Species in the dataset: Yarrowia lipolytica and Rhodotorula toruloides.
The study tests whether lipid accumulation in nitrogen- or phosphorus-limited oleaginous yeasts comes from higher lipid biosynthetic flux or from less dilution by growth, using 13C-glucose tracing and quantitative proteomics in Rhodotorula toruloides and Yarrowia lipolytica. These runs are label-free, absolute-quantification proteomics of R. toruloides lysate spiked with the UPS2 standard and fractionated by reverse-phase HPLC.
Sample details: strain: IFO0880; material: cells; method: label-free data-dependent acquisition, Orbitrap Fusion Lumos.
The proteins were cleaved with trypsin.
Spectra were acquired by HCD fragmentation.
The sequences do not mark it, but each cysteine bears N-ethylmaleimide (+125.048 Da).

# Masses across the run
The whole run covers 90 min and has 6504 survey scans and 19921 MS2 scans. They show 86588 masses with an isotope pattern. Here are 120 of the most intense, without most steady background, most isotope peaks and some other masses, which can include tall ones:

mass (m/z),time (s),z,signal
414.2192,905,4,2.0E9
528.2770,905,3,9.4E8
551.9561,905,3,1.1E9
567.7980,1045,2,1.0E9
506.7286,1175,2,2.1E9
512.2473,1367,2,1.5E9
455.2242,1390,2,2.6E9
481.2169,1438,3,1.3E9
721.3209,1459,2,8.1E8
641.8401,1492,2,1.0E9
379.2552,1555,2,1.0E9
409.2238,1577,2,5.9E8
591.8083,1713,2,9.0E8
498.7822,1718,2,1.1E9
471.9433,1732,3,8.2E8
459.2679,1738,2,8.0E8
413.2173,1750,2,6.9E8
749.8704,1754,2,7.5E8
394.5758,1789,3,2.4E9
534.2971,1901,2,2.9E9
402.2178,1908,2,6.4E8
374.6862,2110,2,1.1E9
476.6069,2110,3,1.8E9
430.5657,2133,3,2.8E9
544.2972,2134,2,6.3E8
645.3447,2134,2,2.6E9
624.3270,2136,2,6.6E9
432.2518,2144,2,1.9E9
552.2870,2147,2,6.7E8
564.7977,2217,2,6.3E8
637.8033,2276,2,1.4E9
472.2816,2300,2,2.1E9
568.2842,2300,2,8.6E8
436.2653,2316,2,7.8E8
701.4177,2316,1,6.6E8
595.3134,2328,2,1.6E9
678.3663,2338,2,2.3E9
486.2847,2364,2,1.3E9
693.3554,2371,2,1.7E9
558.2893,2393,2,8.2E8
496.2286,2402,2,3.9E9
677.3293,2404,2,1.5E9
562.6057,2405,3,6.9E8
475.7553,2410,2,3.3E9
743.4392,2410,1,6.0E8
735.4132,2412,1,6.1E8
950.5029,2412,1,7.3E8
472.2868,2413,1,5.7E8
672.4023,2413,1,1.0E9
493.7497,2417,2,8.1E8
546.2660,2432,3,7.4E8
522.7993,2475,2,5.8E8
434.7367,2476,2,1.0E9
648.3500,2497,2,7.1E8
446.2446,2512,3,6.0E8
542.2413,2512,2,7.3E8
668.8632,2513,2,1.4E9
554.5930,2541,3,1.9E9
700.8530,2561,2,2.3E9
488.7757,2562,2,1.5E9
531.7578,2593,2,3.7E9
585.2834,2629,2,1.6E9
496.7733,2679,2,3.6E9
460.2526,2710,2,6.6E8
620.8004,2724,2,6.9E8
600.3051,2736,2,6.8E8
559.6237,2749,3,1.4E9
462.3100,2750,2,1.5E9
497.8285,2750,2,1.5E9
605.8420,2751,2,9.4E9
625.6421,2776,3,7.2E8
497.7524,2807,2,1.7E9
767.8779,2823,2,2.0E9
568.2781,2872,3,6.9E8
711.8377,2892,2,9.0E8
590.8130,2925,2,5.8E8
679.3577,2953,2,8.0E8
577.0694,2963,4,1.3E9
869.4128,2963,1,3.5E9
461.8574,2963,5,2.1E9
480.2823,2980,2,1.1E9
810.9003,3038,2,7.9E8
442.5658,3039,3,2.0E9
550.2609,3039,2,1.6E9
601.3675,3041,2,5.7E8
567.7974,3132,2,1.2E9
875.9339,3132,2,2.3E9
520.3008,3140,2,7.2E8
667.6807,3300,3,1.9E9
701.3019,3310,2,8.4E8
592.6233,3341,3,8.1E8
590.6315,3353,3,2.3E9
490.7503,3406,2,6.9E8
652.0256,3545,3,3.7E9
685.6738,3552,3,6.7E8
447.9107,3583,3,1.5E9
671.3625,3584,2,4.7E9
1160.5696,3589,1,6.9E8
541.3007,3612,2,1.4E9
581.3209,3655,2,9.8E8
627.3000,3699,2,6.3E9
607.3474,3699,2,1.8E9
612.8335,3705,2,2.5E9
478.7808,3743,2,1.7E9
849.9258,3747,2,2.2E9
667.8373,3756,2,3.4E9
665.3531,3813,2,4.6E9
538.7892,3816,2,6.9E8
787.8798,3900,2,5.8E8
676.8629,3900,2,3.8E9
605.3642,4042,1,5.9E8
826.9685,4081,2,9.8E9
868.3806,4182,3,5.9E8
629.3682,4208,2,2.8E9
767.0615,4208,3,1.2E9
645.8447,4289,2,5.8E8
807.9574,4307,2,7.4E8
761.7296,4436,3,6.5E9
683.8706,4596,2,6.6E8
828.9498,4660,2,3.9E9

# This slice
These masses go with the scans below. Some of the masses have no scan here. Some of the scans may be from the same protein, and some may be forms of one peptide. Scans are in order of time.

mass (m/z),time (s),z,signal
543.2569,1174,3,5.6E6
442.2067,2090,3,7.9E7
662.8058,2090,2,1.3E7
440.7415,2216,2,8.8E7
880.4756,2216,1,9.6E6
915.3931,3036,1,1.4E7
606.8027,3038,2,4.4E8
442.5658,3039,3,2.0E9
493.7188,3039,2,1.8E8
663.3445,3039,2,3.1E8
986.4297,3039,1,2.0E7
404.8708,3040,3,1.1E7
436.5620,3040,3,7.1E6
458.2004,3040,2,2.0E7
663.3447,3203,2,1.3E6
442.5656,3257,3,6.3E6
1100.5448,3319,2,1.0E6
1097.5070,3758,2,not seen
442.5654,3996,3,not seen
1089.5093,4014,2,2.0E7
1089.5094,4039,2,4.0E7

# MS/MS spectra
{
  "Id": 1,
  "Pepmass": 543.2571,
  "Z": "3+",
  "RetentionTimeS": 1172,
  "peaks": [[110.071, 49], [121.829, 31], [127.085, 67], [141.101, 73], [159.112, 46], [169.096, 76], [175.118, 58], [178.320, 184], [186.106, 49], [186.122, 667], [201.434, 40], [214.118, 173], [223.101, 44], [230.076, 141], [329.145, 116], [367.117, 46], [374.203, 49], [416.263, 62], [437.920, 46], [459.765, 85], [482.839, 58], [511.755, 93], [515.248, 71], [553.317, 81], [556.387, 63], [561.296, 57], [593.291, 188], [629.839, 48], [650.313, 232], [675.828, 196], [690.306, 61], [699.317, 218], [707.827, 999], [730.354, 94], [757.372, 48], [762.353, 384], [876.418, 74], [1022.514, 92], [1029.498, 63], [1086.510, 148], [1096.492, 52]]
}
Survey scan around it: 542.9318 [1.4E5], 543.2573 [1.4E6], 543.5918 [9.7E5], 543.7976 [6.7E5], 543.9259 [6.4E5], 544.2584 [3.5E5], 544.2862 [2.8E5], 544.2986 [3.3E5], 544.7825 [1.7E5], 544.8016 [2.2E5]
Top hit: NVDNVGSNQM(ox)HQIR
Confidence in the match: 99%
Protein: Large ribosomal subunit protein uL10 (FGENESH: predicted gene_2.252, A0A0K3C9A2)
Annotation: 110.07 is imm(H); 175.12 is y1; 186.12 is a2; 214.12 is b2; 230.08 is internal DN; 329.15 is b3; 416.26 is y3; 515.25 is y8 2+; 553.32 is y4; 561.30 is y10-CH4SO 2+; 593.29 is y10 2+; 650.31 is y11 2+; 675.83 is y12-CH4SO 2+; 699.32 is y12-NH3 2+; 707.83 is y12 2+; 757.37 is y13 2+; 1022.51 is y9-CH4SO; 1029.50 is y8; 1086.51 is y9

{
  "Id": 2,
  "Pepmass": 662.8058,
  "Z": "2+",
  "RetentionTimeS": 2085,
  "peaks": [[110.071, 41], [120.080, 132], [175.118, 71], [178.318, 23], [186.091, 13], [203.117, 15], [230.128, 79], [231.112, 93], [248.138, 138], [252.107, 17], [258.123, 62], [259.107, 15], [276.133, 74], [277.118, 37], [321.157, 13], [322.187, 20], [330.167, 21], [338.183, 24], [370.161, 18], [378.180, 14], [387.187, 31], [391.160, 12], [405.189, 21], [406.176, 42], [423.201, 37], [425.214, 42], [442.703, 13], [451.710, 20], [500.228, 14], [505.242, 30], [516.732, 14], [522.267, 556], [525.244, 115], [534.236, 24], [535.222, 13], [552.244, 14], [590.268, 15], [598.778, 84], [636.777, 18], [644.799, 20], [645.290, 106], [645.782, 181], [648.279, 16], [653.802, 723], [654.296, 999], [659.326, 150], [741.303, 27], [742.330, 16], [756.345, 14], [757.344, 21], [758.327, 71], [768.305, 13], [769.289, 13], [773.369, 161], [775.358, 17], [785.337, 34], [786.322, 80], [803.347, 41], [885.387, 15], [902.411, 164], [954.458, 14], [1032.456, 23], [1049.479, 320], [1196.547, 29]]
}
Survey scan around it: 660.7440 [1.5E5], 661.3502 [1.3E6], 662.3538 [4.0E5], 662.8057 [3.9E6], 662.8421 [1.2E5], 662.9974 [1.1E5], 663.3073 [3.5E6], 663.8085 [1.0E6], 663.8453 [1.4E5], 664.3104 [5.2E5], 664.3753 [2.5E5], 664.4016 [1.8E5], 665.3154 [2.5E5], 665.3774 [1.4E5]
Top hit: QFFENHPSYR
Confidence in the match: 99%
Protein: Vacuolar protein sorting-associated protein 1 (FGENESH: predicted gene_7.143, A0A0K3CH27)
Annotation: 110.07 is imm(H); 120.08 is imm(F); 175.12 is y1; 248.14 is a2; 252.11 is internal NH; 258.12 is b2-H2O; 259.11 is b2-NH3; 276.13 is b2; 277.12 is internal FE; 321.16 is y2-NH3; 330.17 is y5 2+; 338.18 is y2; 378.18 is y6-H2O 2+; 387.19 is y6 2+; 391.16 is internal FEN; 405.19 is b3-H2O; 406.18 is b3-NH3; 423.20 is b3; 425.21 is y3; 442.70 is y7-H2O 2+; 451.71 is y7 2+; 505.24 is y4-NH3; 516.73 is y8-NH3 2+; 522.27 is y4; 525.24 is y8 2+; 534.24 is b4-H2O; 535.22 is b4-NH3; 552.24 is b4; 590.27 is y9-NH3 2+; 598.78 is y9 2+; 648.28 is b5-H2O; 653.80 is prec-H2O 2+; 654.30 is prec-NH3 2+; 659.33 is y5; 756.35 is y6-NH3; 773.37 is y6; 785.34 is b6-H2O; 786.32 is b6-NH3; 803.35 is b6; 885.39 is y7-NH3; 902.41 is y7; 1032.46 is y8-NH3; 1049.48 is y8; 1196.55 is y9

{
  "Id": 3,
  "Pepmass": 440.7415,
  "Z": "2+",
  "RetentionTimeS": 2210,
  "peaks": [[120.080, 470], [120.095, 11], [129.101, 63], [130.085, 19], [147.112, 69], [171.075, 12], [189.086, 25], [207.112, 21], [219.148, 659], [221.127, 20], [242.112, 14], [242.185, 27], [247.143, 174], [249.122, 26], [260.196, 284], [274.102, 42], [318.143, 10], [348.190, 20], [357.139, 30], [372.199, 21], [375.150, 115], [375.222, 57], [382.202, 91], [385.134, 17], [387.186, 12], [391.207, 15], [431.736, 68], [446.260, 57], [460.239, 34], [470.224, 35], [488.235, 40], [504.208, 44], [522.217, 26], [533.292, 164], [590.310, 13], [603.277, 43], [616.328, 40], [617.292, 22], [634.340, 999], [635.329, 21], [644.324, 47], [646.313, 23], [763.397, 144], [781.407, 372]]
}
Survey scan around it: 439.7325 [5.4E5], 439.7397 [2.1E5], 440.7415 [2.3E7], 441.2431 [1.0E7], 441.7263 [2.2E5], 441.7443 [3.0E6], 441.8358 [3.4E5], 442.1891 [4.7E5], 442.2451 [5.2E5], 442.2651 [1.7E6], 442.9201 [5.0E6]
Top hit: VFTSADLK
Confidence in the match: 99%
Protein: Large ribosomal subunit protein uL10 (FGENESH: predicted gene_2.252, A0A0K3C9A2)
Annotation: 120.08 is imm(F); 129.10 is y1-H2O; 130.09 is y1-NH3; 147.11 is y1; 171.08 is internal TS-H2O; 189.09 is internal TS; 219.15 is a2; 221.13 is internal FT-CO; 242.19 is y2-H2O; 247.14 is b2; 249.12 is internal FT; 260.20 is y2; 274.10 is internal SAD; 348.19 is b3; 375.15 is internal TSAD; 375.22 is y3; 382.20 is y7-H2O 2+; 387.19 is internal SADL; 391.21 is y7 2+; 431.74 is prec-H2O 2+; 446.26 is y4; 533.29 is y5; 603.28 is b6-H2O; 616.33 is y6-H2O; 634.34 is y6; 763.40 is y7-H2O; 781.41 is y7

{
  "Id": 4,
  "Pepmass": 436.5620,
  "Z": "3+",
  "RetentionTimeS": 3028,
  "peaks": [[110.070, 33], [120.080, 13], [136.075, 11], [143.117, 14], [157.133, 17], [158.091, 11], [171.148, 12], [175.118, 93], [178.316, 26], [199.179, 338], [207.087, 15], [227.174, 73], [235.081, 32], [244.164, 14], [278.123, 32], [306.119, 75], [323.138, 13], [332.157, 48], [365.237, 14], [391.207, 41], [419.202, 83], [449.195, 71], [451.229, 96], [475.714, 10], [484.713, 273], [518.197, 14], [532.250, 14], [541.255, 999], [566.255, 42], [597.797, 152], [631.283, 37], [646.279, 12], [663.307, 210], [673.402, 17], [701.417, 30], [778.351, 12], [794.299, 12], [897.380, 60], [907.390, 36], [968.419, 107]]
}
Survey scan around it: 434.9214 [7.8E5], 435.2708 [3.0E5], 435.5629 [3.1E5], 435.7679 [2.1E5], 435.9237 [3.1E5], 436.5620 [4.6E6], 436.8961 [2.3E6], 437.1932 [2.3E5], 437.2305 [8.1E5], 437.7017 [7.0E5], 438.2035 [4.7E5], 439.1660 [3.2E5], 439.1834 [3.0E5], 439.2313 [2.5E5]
Top hit: LILAD(-h2o)HPDFER
Confidence in the match: 90%
Protein: Large ribosomal subunit protein uL10 (FGENESH: predicted gene_2.252, A0A0K3C9A2)
Annotation: 110.07 is imm(H); 120.08 is imm(F); 158.09 is y1-NH3; 175.12 is y1; 199.18 is a2; 207.09 is internal D(-h2o)H-CO; 227.17 is b2; 235.08 is internal D(-h2o)H; 306.12 is internal AD(-h2o)H; 332.16 is y5 2+; 419.20 is internal LAD(-h2o)H; 449.20 is y7 2+; 451.23 is y3; 484.71 is y8 2+; 532.25 is y9-H2O 2+; 541.26 is y9 2+; 566.26 is y4; 597.80 is y10 2+; 646.28 is y5-NH3; 663.31 is y5; 897.38 is y7; 968.42 is y8

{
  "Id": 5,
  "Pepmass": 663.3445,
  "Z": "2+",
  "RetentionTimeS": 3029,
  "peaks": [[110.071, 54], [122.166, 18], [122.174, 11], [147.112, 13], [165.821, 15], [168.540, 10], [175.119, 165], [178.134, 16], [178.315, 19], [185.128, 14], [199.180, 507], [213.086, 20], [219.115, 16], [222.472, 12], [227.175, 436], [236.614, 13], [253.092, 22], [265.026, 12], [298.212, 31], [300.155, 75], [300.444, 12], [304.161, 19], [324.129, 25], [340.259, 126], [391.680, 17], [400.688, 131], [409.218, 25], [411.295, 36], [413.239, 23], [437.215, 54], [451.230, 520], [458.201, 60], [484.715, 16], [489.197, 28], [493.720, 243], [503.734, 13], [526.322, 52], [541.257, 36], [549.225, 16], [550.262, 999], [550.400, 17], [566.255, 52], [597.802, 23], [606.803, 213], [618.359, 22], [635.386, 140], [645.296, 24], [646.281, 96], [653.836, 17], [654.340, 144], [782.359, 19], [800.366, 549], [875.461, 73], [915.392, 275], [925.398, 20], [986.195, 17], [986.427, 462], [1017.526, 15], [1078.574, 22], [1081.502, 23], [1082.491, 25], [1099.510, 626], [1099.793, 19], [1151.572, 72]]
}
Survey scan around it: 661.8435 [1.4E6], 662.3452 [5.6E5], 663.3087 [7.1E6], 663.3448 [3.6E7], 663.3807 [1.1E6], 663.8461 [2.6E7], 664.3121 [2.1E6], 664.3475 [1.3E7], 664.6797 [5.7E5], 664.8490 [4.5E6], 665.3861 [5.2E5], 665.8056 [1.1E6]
Relative to scan 4, this peptide measures about 18.01 Da heavier. Shared peaks include scan 4's b2, y1, y3 and y4. Shifted by that mass, divided by the ion's charge: that scan's y7 to 915.39, y7 2+ to 458.20, y8 to 986.43, y8 2+ to 493.72, y9 2+ to 550.26.
Top hit: LILADHPDFER
Confidence in the match: 99%
Protein: Large ribosomal subunit protein uL10 (FGENESH: predicted gene_2.252, A0A0K3C9A2)
Annotation: 110.07 is imm(H); 175.12 is y1; 185.13 is internal LA; 199.18 is a2; 213.09 is internal PD; 227.18 is b2; 253.09 is internal DH; 298.21 is internal ILA; 300.16 is internal LAD; 304.16 is y2; 324.13 is internal ADH; 340.26 is b3; 391.68 is y6-H2O 2+; 400.69 is y6 2+; 411.30 is b4; 413.24 is internal ILAD; 437.22 is internal LADH; 451.23 is y3; 458.20 is y7 2+; 484.72 is y8-H2O 2+; 489.20 is internal PDFE; 493.72 is y8 2+; 526.32 is b5; 541.26 is y9-H2O 2+; 549.23 is y4-NH3; 550.26 is y9 2+; 566.26 is y4; 597.80 is y10-H2O 2+; 606.80 is y10 2+; 645.30 is y5-H2O; 646.28 is y5-NH3; 654.34 is prec-H2O 2+; 782.36 is y6-H2O; 800.37 is y6; 875.46 is b8; 915.39 is y7; 986.43 is y8; 1081.50 is y9-H2O; 1082.49 is y9-NH3; 1099.51 is y9; 1151.57 is b10

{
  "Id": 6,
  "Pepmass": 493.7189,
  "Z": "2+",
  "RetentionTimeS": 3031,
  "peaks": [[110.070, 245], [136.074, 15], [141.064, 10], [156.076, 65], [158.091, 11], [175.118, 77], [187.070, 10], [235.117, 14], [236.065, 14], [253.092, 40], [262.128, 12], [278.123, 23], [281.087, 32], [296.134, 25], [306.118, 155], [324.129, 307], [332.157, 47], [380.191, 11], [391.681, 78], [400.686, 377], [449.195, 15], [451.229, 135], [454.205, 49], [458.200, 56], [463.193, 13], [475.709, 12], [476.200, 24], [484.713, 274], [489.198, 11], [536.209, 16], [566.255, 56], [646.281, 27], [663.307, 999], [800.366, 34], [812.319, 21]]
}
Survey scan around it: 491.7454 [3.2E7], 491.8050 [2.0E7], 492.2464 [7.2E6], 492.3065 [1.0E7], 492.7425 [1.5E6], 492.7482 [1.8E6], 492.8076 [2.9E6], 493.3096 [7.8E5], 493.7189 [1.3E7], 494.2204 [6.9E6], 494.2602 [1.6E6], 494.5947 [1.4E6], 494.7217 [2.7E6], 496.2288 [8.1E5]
Compared with scan 5, this peptide measures about 339.25 Da lighter. The two peak together, so the shorter may have broken off the longer in the ion source. The peaks in common include scan 5's y1, y3, y4, y6, y6 2+ and y7 2+. Moved by the same mass: that scan's b5 to 187.07 (b2 here), b8 to 536.21 (b5 here), b10 to 812.32 (b7 here).
Top hit: ADHPDFER
Confidence in the match: 99%
Protein: Large ribosomal subunit protein uL10 (FGENESH: predicted gene_2.252, A0A0K3C9A2)
Annotation: 110.07 is imm(H); 158.09 is y1-NH3; 175.12 is y1; 187.07 is b2; 235.12 is internal HP; 253.09 is internal DH; 296.13 is a3; 306.12 is b3-H2O; 324.13 is b3; 332.16 is y5 2+; 391.68 is y6-H2O 2+; 400.69 is y6 2+; 449.20 is y7-H2O 2+; 451.23 is y3; 458.20 is y7 2+; 484.71 is prec-H2O 2+; 489.20 is internal PDFE; 536.21 is b5; 566.26 is y4; 646.28 is y5-NH3; 663.31 is y5; 800.37 is y6; 812.32 is b7

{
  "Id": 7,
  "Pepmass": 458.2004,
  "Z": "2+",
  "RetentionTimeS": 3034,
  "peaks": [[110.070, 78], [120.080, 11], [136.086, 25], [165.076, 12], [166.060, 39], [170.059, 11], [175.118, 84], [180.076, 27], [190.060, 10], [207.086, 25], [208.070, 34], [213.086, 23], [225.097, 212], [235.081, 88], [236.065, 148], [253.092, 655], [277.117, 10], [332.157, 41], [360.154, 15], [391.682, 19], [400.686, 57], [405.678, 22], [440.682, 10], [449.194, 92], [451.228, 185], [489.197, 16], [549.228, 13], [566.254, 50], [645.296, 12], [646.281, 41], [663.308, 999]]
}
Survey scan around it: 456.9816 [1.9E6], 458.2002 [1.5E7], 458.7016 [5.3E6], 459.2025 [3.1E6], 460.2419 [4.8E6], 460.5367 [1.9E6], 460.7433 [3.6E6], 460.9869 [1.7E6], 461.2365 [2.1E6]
Compared with scan 6, this peptide measures about 71.04 Da lighter. The two peak together, so the shorter may have broken off the longer in the ion source. The peaks in common include scan 6's y1, y3, y4, y5, y5 2+ and y6 2+. Shifted by that mass: that scan's b3 to 253.09 (b2 here).
Top hit: DHPDFER
Confidence in the match: 99%
Protein: Large ribosomal subunit protein uL10 (FGENESH: predicted gene_2.252, A0A0K3C9A2)
Annotation: 110.07 is imm(H); 120.08 is imm(F); 175.12 is y1; 213.09 is internal PD; 225.10 is a2; 235.08 is b2-H2O; 253.09 is b2; 277.12 is internal FE; 332.16 is y5 2+; 360.15 is internal PDF; 391.68 is y6-H2O 2+; 400.69 is y6 2+; 449.19 is prec-H2O 2+; 451.23 is y3; 489.20 is internal PDFE; 549.23 is y4-NH3; 566.25 is y4; 645.30 is y5-H2O; 646.28 is y5-NH3; 663.31 is y5

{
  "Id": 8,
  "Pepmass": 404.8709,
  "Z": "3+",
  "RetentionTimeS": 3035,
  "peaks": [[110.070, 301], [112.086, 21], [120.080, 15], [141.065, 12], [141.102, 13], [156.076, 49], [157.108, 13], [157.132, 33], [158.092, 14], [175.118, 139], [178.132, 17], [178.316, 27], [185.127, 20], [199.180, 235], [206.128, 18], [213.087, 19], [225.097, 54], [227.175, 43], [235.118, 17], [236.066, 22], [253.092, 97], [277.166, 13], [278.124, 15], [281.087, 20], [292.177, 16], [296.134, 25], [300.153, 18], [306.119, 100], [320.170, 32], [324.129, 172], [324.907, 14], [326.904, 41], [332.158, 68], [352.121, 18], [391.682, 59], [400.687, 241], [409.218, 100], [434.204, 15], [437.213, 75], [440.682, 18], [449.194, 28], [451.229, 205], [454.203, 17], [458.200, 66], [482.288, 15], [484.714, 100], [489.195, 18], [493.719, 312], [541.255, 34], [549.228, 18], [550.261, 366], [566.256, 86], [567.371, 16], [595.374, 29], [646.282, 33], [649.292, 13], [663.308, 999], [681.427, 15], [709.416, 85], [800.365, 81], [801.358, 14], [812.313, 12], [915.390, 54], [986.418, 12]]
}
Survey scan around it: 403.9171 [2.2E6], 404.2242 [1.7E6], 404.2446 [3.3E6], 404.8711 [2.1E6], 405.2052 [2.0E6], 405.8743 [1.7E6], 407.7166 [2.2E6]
Relative to scan 5, this peptide measures about 113.08 Da lighter. The two peak together, so the shorter may have broken off the longer in the ion source. Shared peaks include that scan's y3, y4, y6, y6 2+, y7, y7 2+, y8 2+ and y9 2+.
Top hit: ILADHPDFER
Confidence in the match: 99%
Protein: Large ribosomal subunit protein uL10 (FGENESH: predicted gene_2.252, A0A0K3C9A2)
Annotation: 110.07 is imm(H); 112.09 is imm(R-NH3); 120.08 is imm(F); 157.11 is y1-H2O; 157.13 is internal LA-CO; 158.09 is y1-NH3; 175.12 is y1; 185.13 is internal LA; 199.18 is a2; 213.09 is internal PD; 225.10 is internal DH-CO; 227.18 is b2; 235.12 is internal HP; 253.09 is internal DH; 300.15 is internal LAD; 324.13 is internal ADH; 332.16 is y5 2+; 391.68 is y6-H2O 2+; 400.69 is y6 2+; 434.20 is y3-NH3; 437.21 is internal LADH; 449.19 is y7-H2O 2+; 451.23 is y3; 458.20 is y7 2+; 484.71 is y8-H2O 2+; 489.20 is internal PDFE; 493.72 is y8 2+; 541.26 is y9-H2O 2+; 549.23 is y4-NH3; 550.26 is y9 2+; 566.26 is y4; 646.28 is y5-NH3; 663.31 is y5; 800.37 is y6; 915.39 is y7

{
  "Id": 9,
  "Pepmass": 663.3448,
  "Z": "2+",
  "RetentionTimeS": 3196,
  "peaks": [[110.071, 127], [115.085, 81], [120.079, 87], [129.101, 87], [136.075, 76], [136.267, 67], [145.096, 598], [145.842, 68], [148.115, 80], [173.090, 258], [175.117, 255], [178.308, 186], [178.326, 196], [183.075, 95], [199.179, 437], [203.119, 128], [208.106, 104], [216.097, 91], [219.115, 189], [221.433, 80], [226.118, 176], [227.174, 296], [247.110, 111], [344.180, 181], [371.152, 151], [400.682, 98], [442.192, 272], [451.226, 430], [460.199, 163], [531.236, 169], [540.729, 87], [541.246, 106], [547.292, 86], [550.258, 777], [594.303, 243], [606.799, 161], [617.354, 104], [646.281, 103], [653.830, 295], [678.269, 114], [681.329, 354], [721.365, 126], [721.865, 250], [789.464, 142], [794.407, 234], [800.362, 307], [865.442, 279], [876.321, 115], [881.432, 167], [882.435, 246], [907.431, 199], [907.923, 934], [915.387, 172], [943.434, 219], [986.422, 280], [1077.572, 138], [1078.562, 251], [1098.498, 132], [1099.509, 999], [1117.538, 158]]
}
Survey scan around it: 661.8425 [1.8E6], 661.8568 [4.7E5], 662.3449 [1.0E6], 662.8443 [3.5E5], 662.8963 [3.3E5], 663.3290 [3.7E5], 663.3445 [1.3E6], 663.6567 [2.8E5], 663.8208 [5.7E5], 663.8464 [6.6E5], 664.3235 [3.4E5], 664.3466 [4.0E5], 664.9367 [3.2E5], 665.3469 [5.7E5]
The same precursor as scan 5, but 3 min later. Shared peaks include that scan's y3, y6, y6 2+, y7, y8, y9, y9 2+ and y10 2+.
Top hit: LILADHPDFER
Confidence in the match: 99%
Protein: Large ribosomal subunit protein uL10 (FGENESH: predicted gene_2.252, A0A0K3C9A2)
Annotation: 110.07 is imm(H); 120.08 is imm(F); 175.12 is y1; 199.18 is a2; 227.17 is b2; 400.68 is y6 2+; 451.23 is y3; 550.26 is y9 2+; 606.80 is y10 2+; 646.28 is y5-NH3; 800.36 is y6; 915.39 is y7; 986.42 is y8; 1099.51 is y9

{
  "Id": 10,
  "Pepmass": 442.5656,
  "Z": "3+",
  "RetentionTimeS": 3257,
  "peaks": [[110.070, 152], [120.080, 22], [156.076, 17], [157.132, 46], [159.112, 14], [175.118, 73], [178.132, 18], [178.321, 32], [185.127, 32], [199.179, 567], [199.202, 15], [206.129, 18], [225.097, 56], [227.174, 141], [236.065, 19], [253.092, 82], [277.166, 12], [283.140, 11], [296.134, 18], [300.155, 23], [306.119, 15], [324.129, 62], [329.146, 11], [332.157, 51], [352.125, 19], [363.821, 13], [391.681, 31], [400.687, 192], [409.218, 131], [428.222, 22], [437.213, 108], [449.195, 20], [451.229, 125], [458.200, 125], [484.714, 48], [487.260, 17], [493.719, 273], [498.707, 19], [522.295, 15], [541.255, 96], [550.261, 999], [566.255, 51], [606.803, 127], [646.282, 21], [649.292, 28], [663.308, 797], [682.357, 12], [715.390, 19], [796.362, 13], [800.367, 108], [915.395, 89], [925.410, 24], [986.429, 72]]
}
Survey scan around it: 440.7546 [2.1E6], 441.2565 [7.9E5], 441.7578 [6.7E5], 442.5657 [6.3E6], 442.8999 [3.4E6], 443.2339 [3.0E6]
Same neutral mass as scan 9, at another charge. Recurring here: scan 9's y1, y3, y6, y6 2+, y7, y8, y9 2+ and y10 2+.
Top hit: LILADHPDFER
Confidence in the match: 99%
Protein: Large ribosomal subunit protein uL10 (FGENESH: predicted gene_2.252, A0A0K3C9A2)
Annotation: 110.07 is imm(H); 120.08 is imm(F); 157.13 is internal LA-CO; 175.12 is y1; 185.13 is internal LA; 199.18 is a2; 225.10 is internal DH-CO; 227.17 is b2; 253.09 is internal DH; 300.16 is internal LAD; 324.13 is internal ADH; 332.16 is y5 2+; 391.68 is y6-H2O 2+; 400.69 is y6 2+; 437.21 is internal LADH; 449.20 is y7-H2O 2+; 451.23 is y3; 458.20 is y7 2+; 484.71 is y8-H2O 2+; 493.72 is y8 2+; 541.26 is y9-H2O 2+; 550.26 is y9 2+; 566.26 is y4; 606.80 is y10 2+; 646.28 is y5-NH3; 663.31 is y5; 800.37 is y6; 915.40 is y7; 986.43 is y8

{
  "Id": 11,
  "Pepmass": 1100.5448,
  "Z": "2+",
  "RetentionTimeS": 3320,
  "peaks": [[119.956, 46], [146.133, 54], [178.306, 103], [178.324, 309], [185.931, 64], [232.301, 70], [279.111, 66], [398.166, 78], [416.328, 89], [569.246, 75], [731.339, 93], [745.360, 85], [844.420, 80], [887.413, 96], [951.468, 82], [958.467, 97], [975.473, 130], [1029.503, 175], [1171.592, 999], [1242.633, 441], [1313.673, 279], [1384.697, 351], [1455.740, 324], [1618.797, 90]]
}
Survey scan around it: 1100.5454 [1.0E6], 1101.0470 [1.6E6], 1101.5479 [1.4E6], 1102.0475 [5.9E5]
Top hit: LANPDAYAAAAPVAAAGGAAEETK
Confidence in the match: 90%
Protein: Large ribosomal subunit protein uL10 (FGENESH: predicted gene_2.252, A0A0K3C9A2)
Annotation: 398.17 is internal ANPD; 745.36 is b7; 887.41 is b9; 951.47 is y21 2+; 958.47 is b10; 975.47 is y11; 1029.50 is b11; 1171.59 is y13; 1242.63 is y14; 1313.67 is y15; 1384.70 is y16; 1455.74 is y17; 1618.80 is y18

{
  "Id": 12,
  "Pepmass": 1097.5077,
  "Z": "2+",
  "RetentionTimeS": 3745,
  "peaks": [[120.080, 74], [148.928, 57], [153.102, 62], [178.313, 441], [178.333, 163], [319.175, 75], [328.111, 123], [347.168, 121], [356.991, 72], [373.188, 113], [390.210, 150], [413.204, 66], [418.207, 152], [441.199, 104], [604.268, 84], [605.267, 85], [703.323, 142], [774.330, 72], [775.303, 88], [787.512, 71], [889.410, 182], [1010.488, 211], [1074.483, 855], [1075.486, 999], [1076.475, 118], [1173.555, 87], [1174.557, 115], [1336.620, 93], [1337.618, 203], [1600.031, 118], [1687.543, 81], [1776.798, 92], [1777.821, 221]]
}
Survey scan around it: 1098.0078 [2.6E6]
Top hit: AGAFAPN(deam)DIYVPAGNTGM(ox)EPGK
Confidence in the match: 30%
Alternative assignments: AGAFAPNDIYVPAGN(deam)TGM(ox)EPGK, 15%
Positional isomers that this scan does not fully resolve.
Protein: Large ribosomal subunit protein uL10 (FGENESH: predicted gene_2.252, A0A0K3C9A2), if the peptide is right
Annotation for the leading candidate: 120.08 is imm(F); 319.18 is a4; 328.11 is internal PN(deam)D; 347.17 is b4; 390.21 is a5; 413.20 is y4-NH3; 418.21 is b5; 441.20 is internal PN(deam)DI; 703.32 is internal PN(deam)DIYV; 1010.49 is y11-CH4SO; 1074.48 is y11; 1075.49 is y11 M+1; 1173.56 is y12; 1174.56 is y12 M+1; 1336.62 is y13; 1776.80 is y17

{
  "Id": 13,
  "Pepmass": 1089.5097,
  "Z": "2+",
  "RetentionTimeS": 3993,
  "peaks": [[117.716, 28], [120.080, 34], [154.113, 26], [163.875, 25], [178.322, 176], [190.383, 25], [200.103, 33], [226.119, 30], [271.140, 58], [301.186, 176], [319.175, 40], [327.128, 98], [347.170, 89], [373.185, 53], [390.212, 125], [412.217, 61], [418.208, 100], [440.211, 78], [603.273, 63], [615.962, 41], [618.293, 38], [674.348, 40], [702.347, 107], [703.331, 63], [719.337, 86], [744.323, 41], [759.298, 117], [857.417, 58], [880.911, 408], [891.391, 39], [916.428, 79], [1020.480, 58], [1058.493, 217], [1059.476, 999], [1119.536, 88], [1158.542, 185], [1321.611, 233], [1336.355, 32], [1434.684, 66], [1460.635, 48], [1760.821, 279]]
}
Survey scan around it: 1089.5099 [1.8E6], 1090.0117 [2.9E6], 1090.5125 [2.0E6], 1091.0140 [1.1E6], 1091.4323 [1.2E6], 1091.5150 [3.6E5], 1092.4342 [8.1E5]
Top hit: AGAFAPNDIYVPAGN(deam)TGMEPGK
Confidence in the match: 95%
Protein: Large ribosomal subunit protein uL10 (FGENESH: predicted gene_2.252, A0A0K3C9A2)
Annotation: 120.08 is imm(F); 200.10 is b3; 226.12 is internal PAG; 301.19 is y3; 319.18 is a4; 327.13 is internal PND; 347.17 is b4; 390.21 is a5; 412.22 is y4-H2O; 418.21 is b5; 440.21 is internal PNDI; 603.27 is internal PNDIY; 618.29 is y6; 702.35 is internal PNDIYV; 719.34 is y7; 744.32 is b8; 857.42 is b9; 880.91 is y17 2+; 891.39 is y9; 916.43 is y18 2+; 1020.48 is b10; 1059.48 is y11; 1119.54 is b11; 1158.54 is y12; 1321.61 is y13; 1434.68 is y14; 1760.82 is y17

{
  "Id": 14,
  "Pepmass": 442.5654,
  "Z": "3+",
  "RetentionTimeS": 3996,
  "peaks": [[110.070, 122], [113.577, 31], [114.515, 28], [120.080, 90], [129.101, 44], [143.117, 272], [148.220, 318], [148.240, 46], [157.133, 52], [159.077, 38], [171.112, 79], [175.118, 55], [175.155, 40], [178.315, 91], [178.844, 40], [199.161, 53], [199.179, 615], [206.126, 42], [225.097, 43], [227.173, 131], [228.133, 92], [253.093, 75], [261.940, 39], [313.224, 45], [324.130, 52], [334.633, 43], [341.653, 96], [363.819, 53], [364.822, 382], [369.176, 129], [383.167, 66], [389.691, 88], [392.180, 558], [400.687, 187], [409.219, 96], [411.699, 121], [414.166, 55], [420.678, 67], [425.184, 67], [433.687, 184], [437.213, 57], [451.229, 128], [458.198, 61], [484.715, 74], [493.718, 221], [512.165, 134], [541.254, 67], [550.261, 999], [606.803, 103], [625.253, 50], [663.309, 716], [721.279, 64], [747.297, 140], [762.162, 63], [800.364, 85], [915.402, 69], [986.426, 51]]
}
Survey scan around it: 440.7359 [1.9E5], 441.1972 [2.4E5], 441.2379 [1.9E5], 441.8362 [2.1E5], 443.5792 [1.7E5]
Same neutral mass as scan 5, at another charge, but 16 min later. The peaks in common include scan 5's y3, y6, y6 2+, y7 2+, y8, y8 2+, y9 2+ and y10 2+.
Top hit: LILADHPDFER
Confidence in the match: 99%
Protein: Large ribosomal subunit protein uL10 (FGENESH: predicted gene_2.252, A0A0K3C9A2)
Annotation: 110.07 is imm(H); 120.08 is imm(F); 175.12 is y1; 199.18 is a2; 225.10 is internal DH-CO; 227.17 is b2; 253.09 is internal DH; 324.13 is internal ADH; 400.69 is y6 2+; 437.21 is internal LADH; 451.23 is y3; 458.20 is y7 2+; 484.72 is y8-H2O 2+; 493.72 is y8 2+; 541.25 is y9-H2O 2+; 550.26 is y9 2+; 606.80 is y10 2+; 663.31 is y5; 800.36 is y6; 986.43 is y8

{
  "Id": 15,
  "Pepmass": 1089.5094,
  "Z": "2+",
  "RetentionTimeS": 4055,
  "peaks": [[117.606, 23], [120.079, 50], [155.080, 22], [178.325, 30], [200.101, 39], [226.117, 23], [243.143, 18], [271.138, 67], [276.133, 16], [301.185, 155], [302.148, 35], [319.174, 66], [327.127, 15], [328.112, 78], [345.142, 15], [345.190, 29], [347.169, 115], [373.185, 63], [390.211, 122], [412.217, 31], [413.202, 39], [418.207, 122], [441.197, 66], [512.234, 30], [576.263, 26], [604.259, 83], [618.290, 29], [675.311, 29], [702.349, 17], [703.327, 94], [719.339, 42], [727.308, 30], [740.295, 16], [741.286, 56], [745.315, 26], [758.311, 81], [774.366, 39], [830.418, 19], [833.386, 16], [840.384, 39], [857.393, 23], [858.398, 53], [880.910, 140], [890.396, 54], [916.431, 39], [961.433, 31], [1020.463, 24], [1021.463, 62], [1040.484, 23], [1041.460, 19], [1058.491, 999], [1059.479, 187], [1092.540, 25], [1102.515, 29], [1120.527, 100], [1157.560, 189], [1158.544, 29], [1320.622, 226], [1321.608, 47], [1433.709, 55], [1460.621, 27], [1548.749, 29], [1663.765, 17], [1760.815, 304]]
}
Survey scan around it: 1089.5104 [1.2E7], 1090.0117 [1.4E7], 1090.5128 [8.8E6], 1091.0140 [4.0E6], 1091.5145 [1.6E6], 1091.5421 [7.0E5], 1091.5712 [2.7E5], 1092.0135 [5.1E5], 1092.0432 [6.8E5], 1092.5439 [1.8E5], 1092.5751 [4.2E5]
Same precursor as scan 13. A modification may sit on another residue here, which would move the fragments between the two sites. Recurring here: scan 13's b4, b5, y3, y6, y7, y17, y17 2+ and y18 2+.
Top hit: AGAFAPN(deam)DIYVPAGNTGMEPGK
Confidence in the match: 99%
Protein: Large ribosomal subunit protein uL10 (FGENESH: predicted gene_2.252, A0A0K3C9A2)
Annotation: 120.08 is imm(F); 155.08 is internal PG; 200.10 is b3; 226.12 is internal PAG; 276.13 is internal GAF; 301.19 is y3; 319.17 is a4; 328.11 is internal PN(deam)D; 347.17 is b4; 390.21 is a5; 412.22 is y4-H2O; 413.20 is y4-NH3; 418.21 is b5; 441.20 is internal PN(deam)DI; 604.26 is internal PN(deam)DIY; 618.29 is y6; 703.33 is internal PN(deam)DIYV; 719.34 is y7; 727.31 is b8-H2O; 745.32 is b8; 833.39 is y8; 840.38 is b9-H2O; 858.40 is b9; 880.91 is y17 2+; 890.40 is y9; 916.43 is y18 2+; 961.43 is y10; 1021.46 is b10; 1040.48 is y11-H2O; 1041.46 is y11-NH3; 1058.49 is y11; 1092.54 is a11; 1102.52 is b11-H2O; 1120.53 is b11; 1157.56 is y12; 1320.62 is y13; 1433.71 is y14; 1548.75 is y15; 1663.77 is y16; 1760.82 is y17

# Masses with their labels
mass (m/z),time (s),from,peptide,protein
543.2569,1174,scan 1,NVDNVGSNQM(ox)HQIR,Large ribosomal subunit protein uL10 (A0A0K3C9A2)
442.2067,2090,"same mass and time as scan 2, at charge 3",QFFENHPSYR,Vacuolar protein sorting-associated protein 1 (A0A0K3CH27)
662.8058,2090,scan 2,QFFENHPSYR,Vacuolar protein sorting-associated protein 1 (A0A0K3CH27)
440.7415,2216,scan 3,VFTSADLK,Large ribosomal subunit protein uL10 (A0A0K3C9A2)
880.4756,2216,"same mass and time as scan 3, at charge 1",VFTSADLK,Large ribosomal subunit protein uL10 (A0A0K3C9A2)
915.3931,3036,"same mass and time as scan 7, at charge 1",DHPDFER,Large ribosomal subunit protein uL10 (A0A0K3C9A2)
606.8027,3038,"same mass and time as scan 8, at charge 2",ILADHPDFER,Large ribosomal subunit protein uL10 (A0A0K3C9A2)
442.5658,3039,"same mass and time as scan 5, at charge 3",LILADHPDFER,Large ribosomal subunit protein uL10 (A0A0K3C9A2)
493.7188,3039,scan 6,ADHPDFER,Large ribosomal subunit protein uL10 (A0A0K3C9A2)
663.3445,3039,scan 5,LILADHPDFER,Large ribosomal subunit protein uL10 (A0A0K3C9A2)
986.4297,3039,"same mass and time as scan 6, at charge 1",ADHPDFER,Large ribosomal subunit protein uL10 (A0A0K3C9A2)
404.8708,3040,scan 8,ILADHPDFER,Large ribosomal subunit protein uL10 (A0A0K3C9A2)
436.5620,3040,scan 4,LILAD(-h2o)HPDFER,Large ribosomal subunit protein uL10 (A0A0K3C9A2)
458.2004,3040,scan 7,DHPDFER,Large ribosomal subunit protein uL10 (A0A0K3C9A2)
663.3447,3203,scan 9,LILADHPDFER,Large ribosomal subunit protein uL10 (A0A0K3C9A2)
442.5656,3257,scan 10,LILADHPDFER,Large ribosomal subunit protein uL10 (A0A0K3C9A2)
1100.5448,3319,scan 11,LANPDAYAAAAPVAAAGGAAEETK,Large ribosomal subunit protein uL10 (A0A0K3C9A2)
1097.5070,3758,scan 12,AGAFAPN(deam)DIYVPAGNTGM(ox)EPGK (only a guess),"Large ribosomal subunit protein uL10 (A0A0K3C9A2), if the peptide is right"
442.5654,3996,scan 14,LILADHPDFER,Large ribosomal subunit protein uL10 (A0A0K3C9A2)
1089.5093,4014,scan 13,AGAFAPNDIYVPAGN(deam)TGMEPGK,Large ribosomal subunit protein uL10 (A0A0K3C9A2)
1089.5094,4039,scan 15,AGAFAPN(deam)DIYVPAGNTGMEPGK,Large ribosomal subunit protein uL10 (A0A0K3C9A2)

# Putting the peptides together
- Scans 1, 3, 4, 5, 6, 7, 8, 9, 10, 11, 13, 14 and 15: 8 peptides of Large ribosomal subunit protein uL10 (FGENESH: predicted gene_2.252, A0A0K3C9A2). These scans cover residues 29-42, 65-75, 87-94, 111-132 and 267-290 of its 347 residues. Scan 12 may belong here too.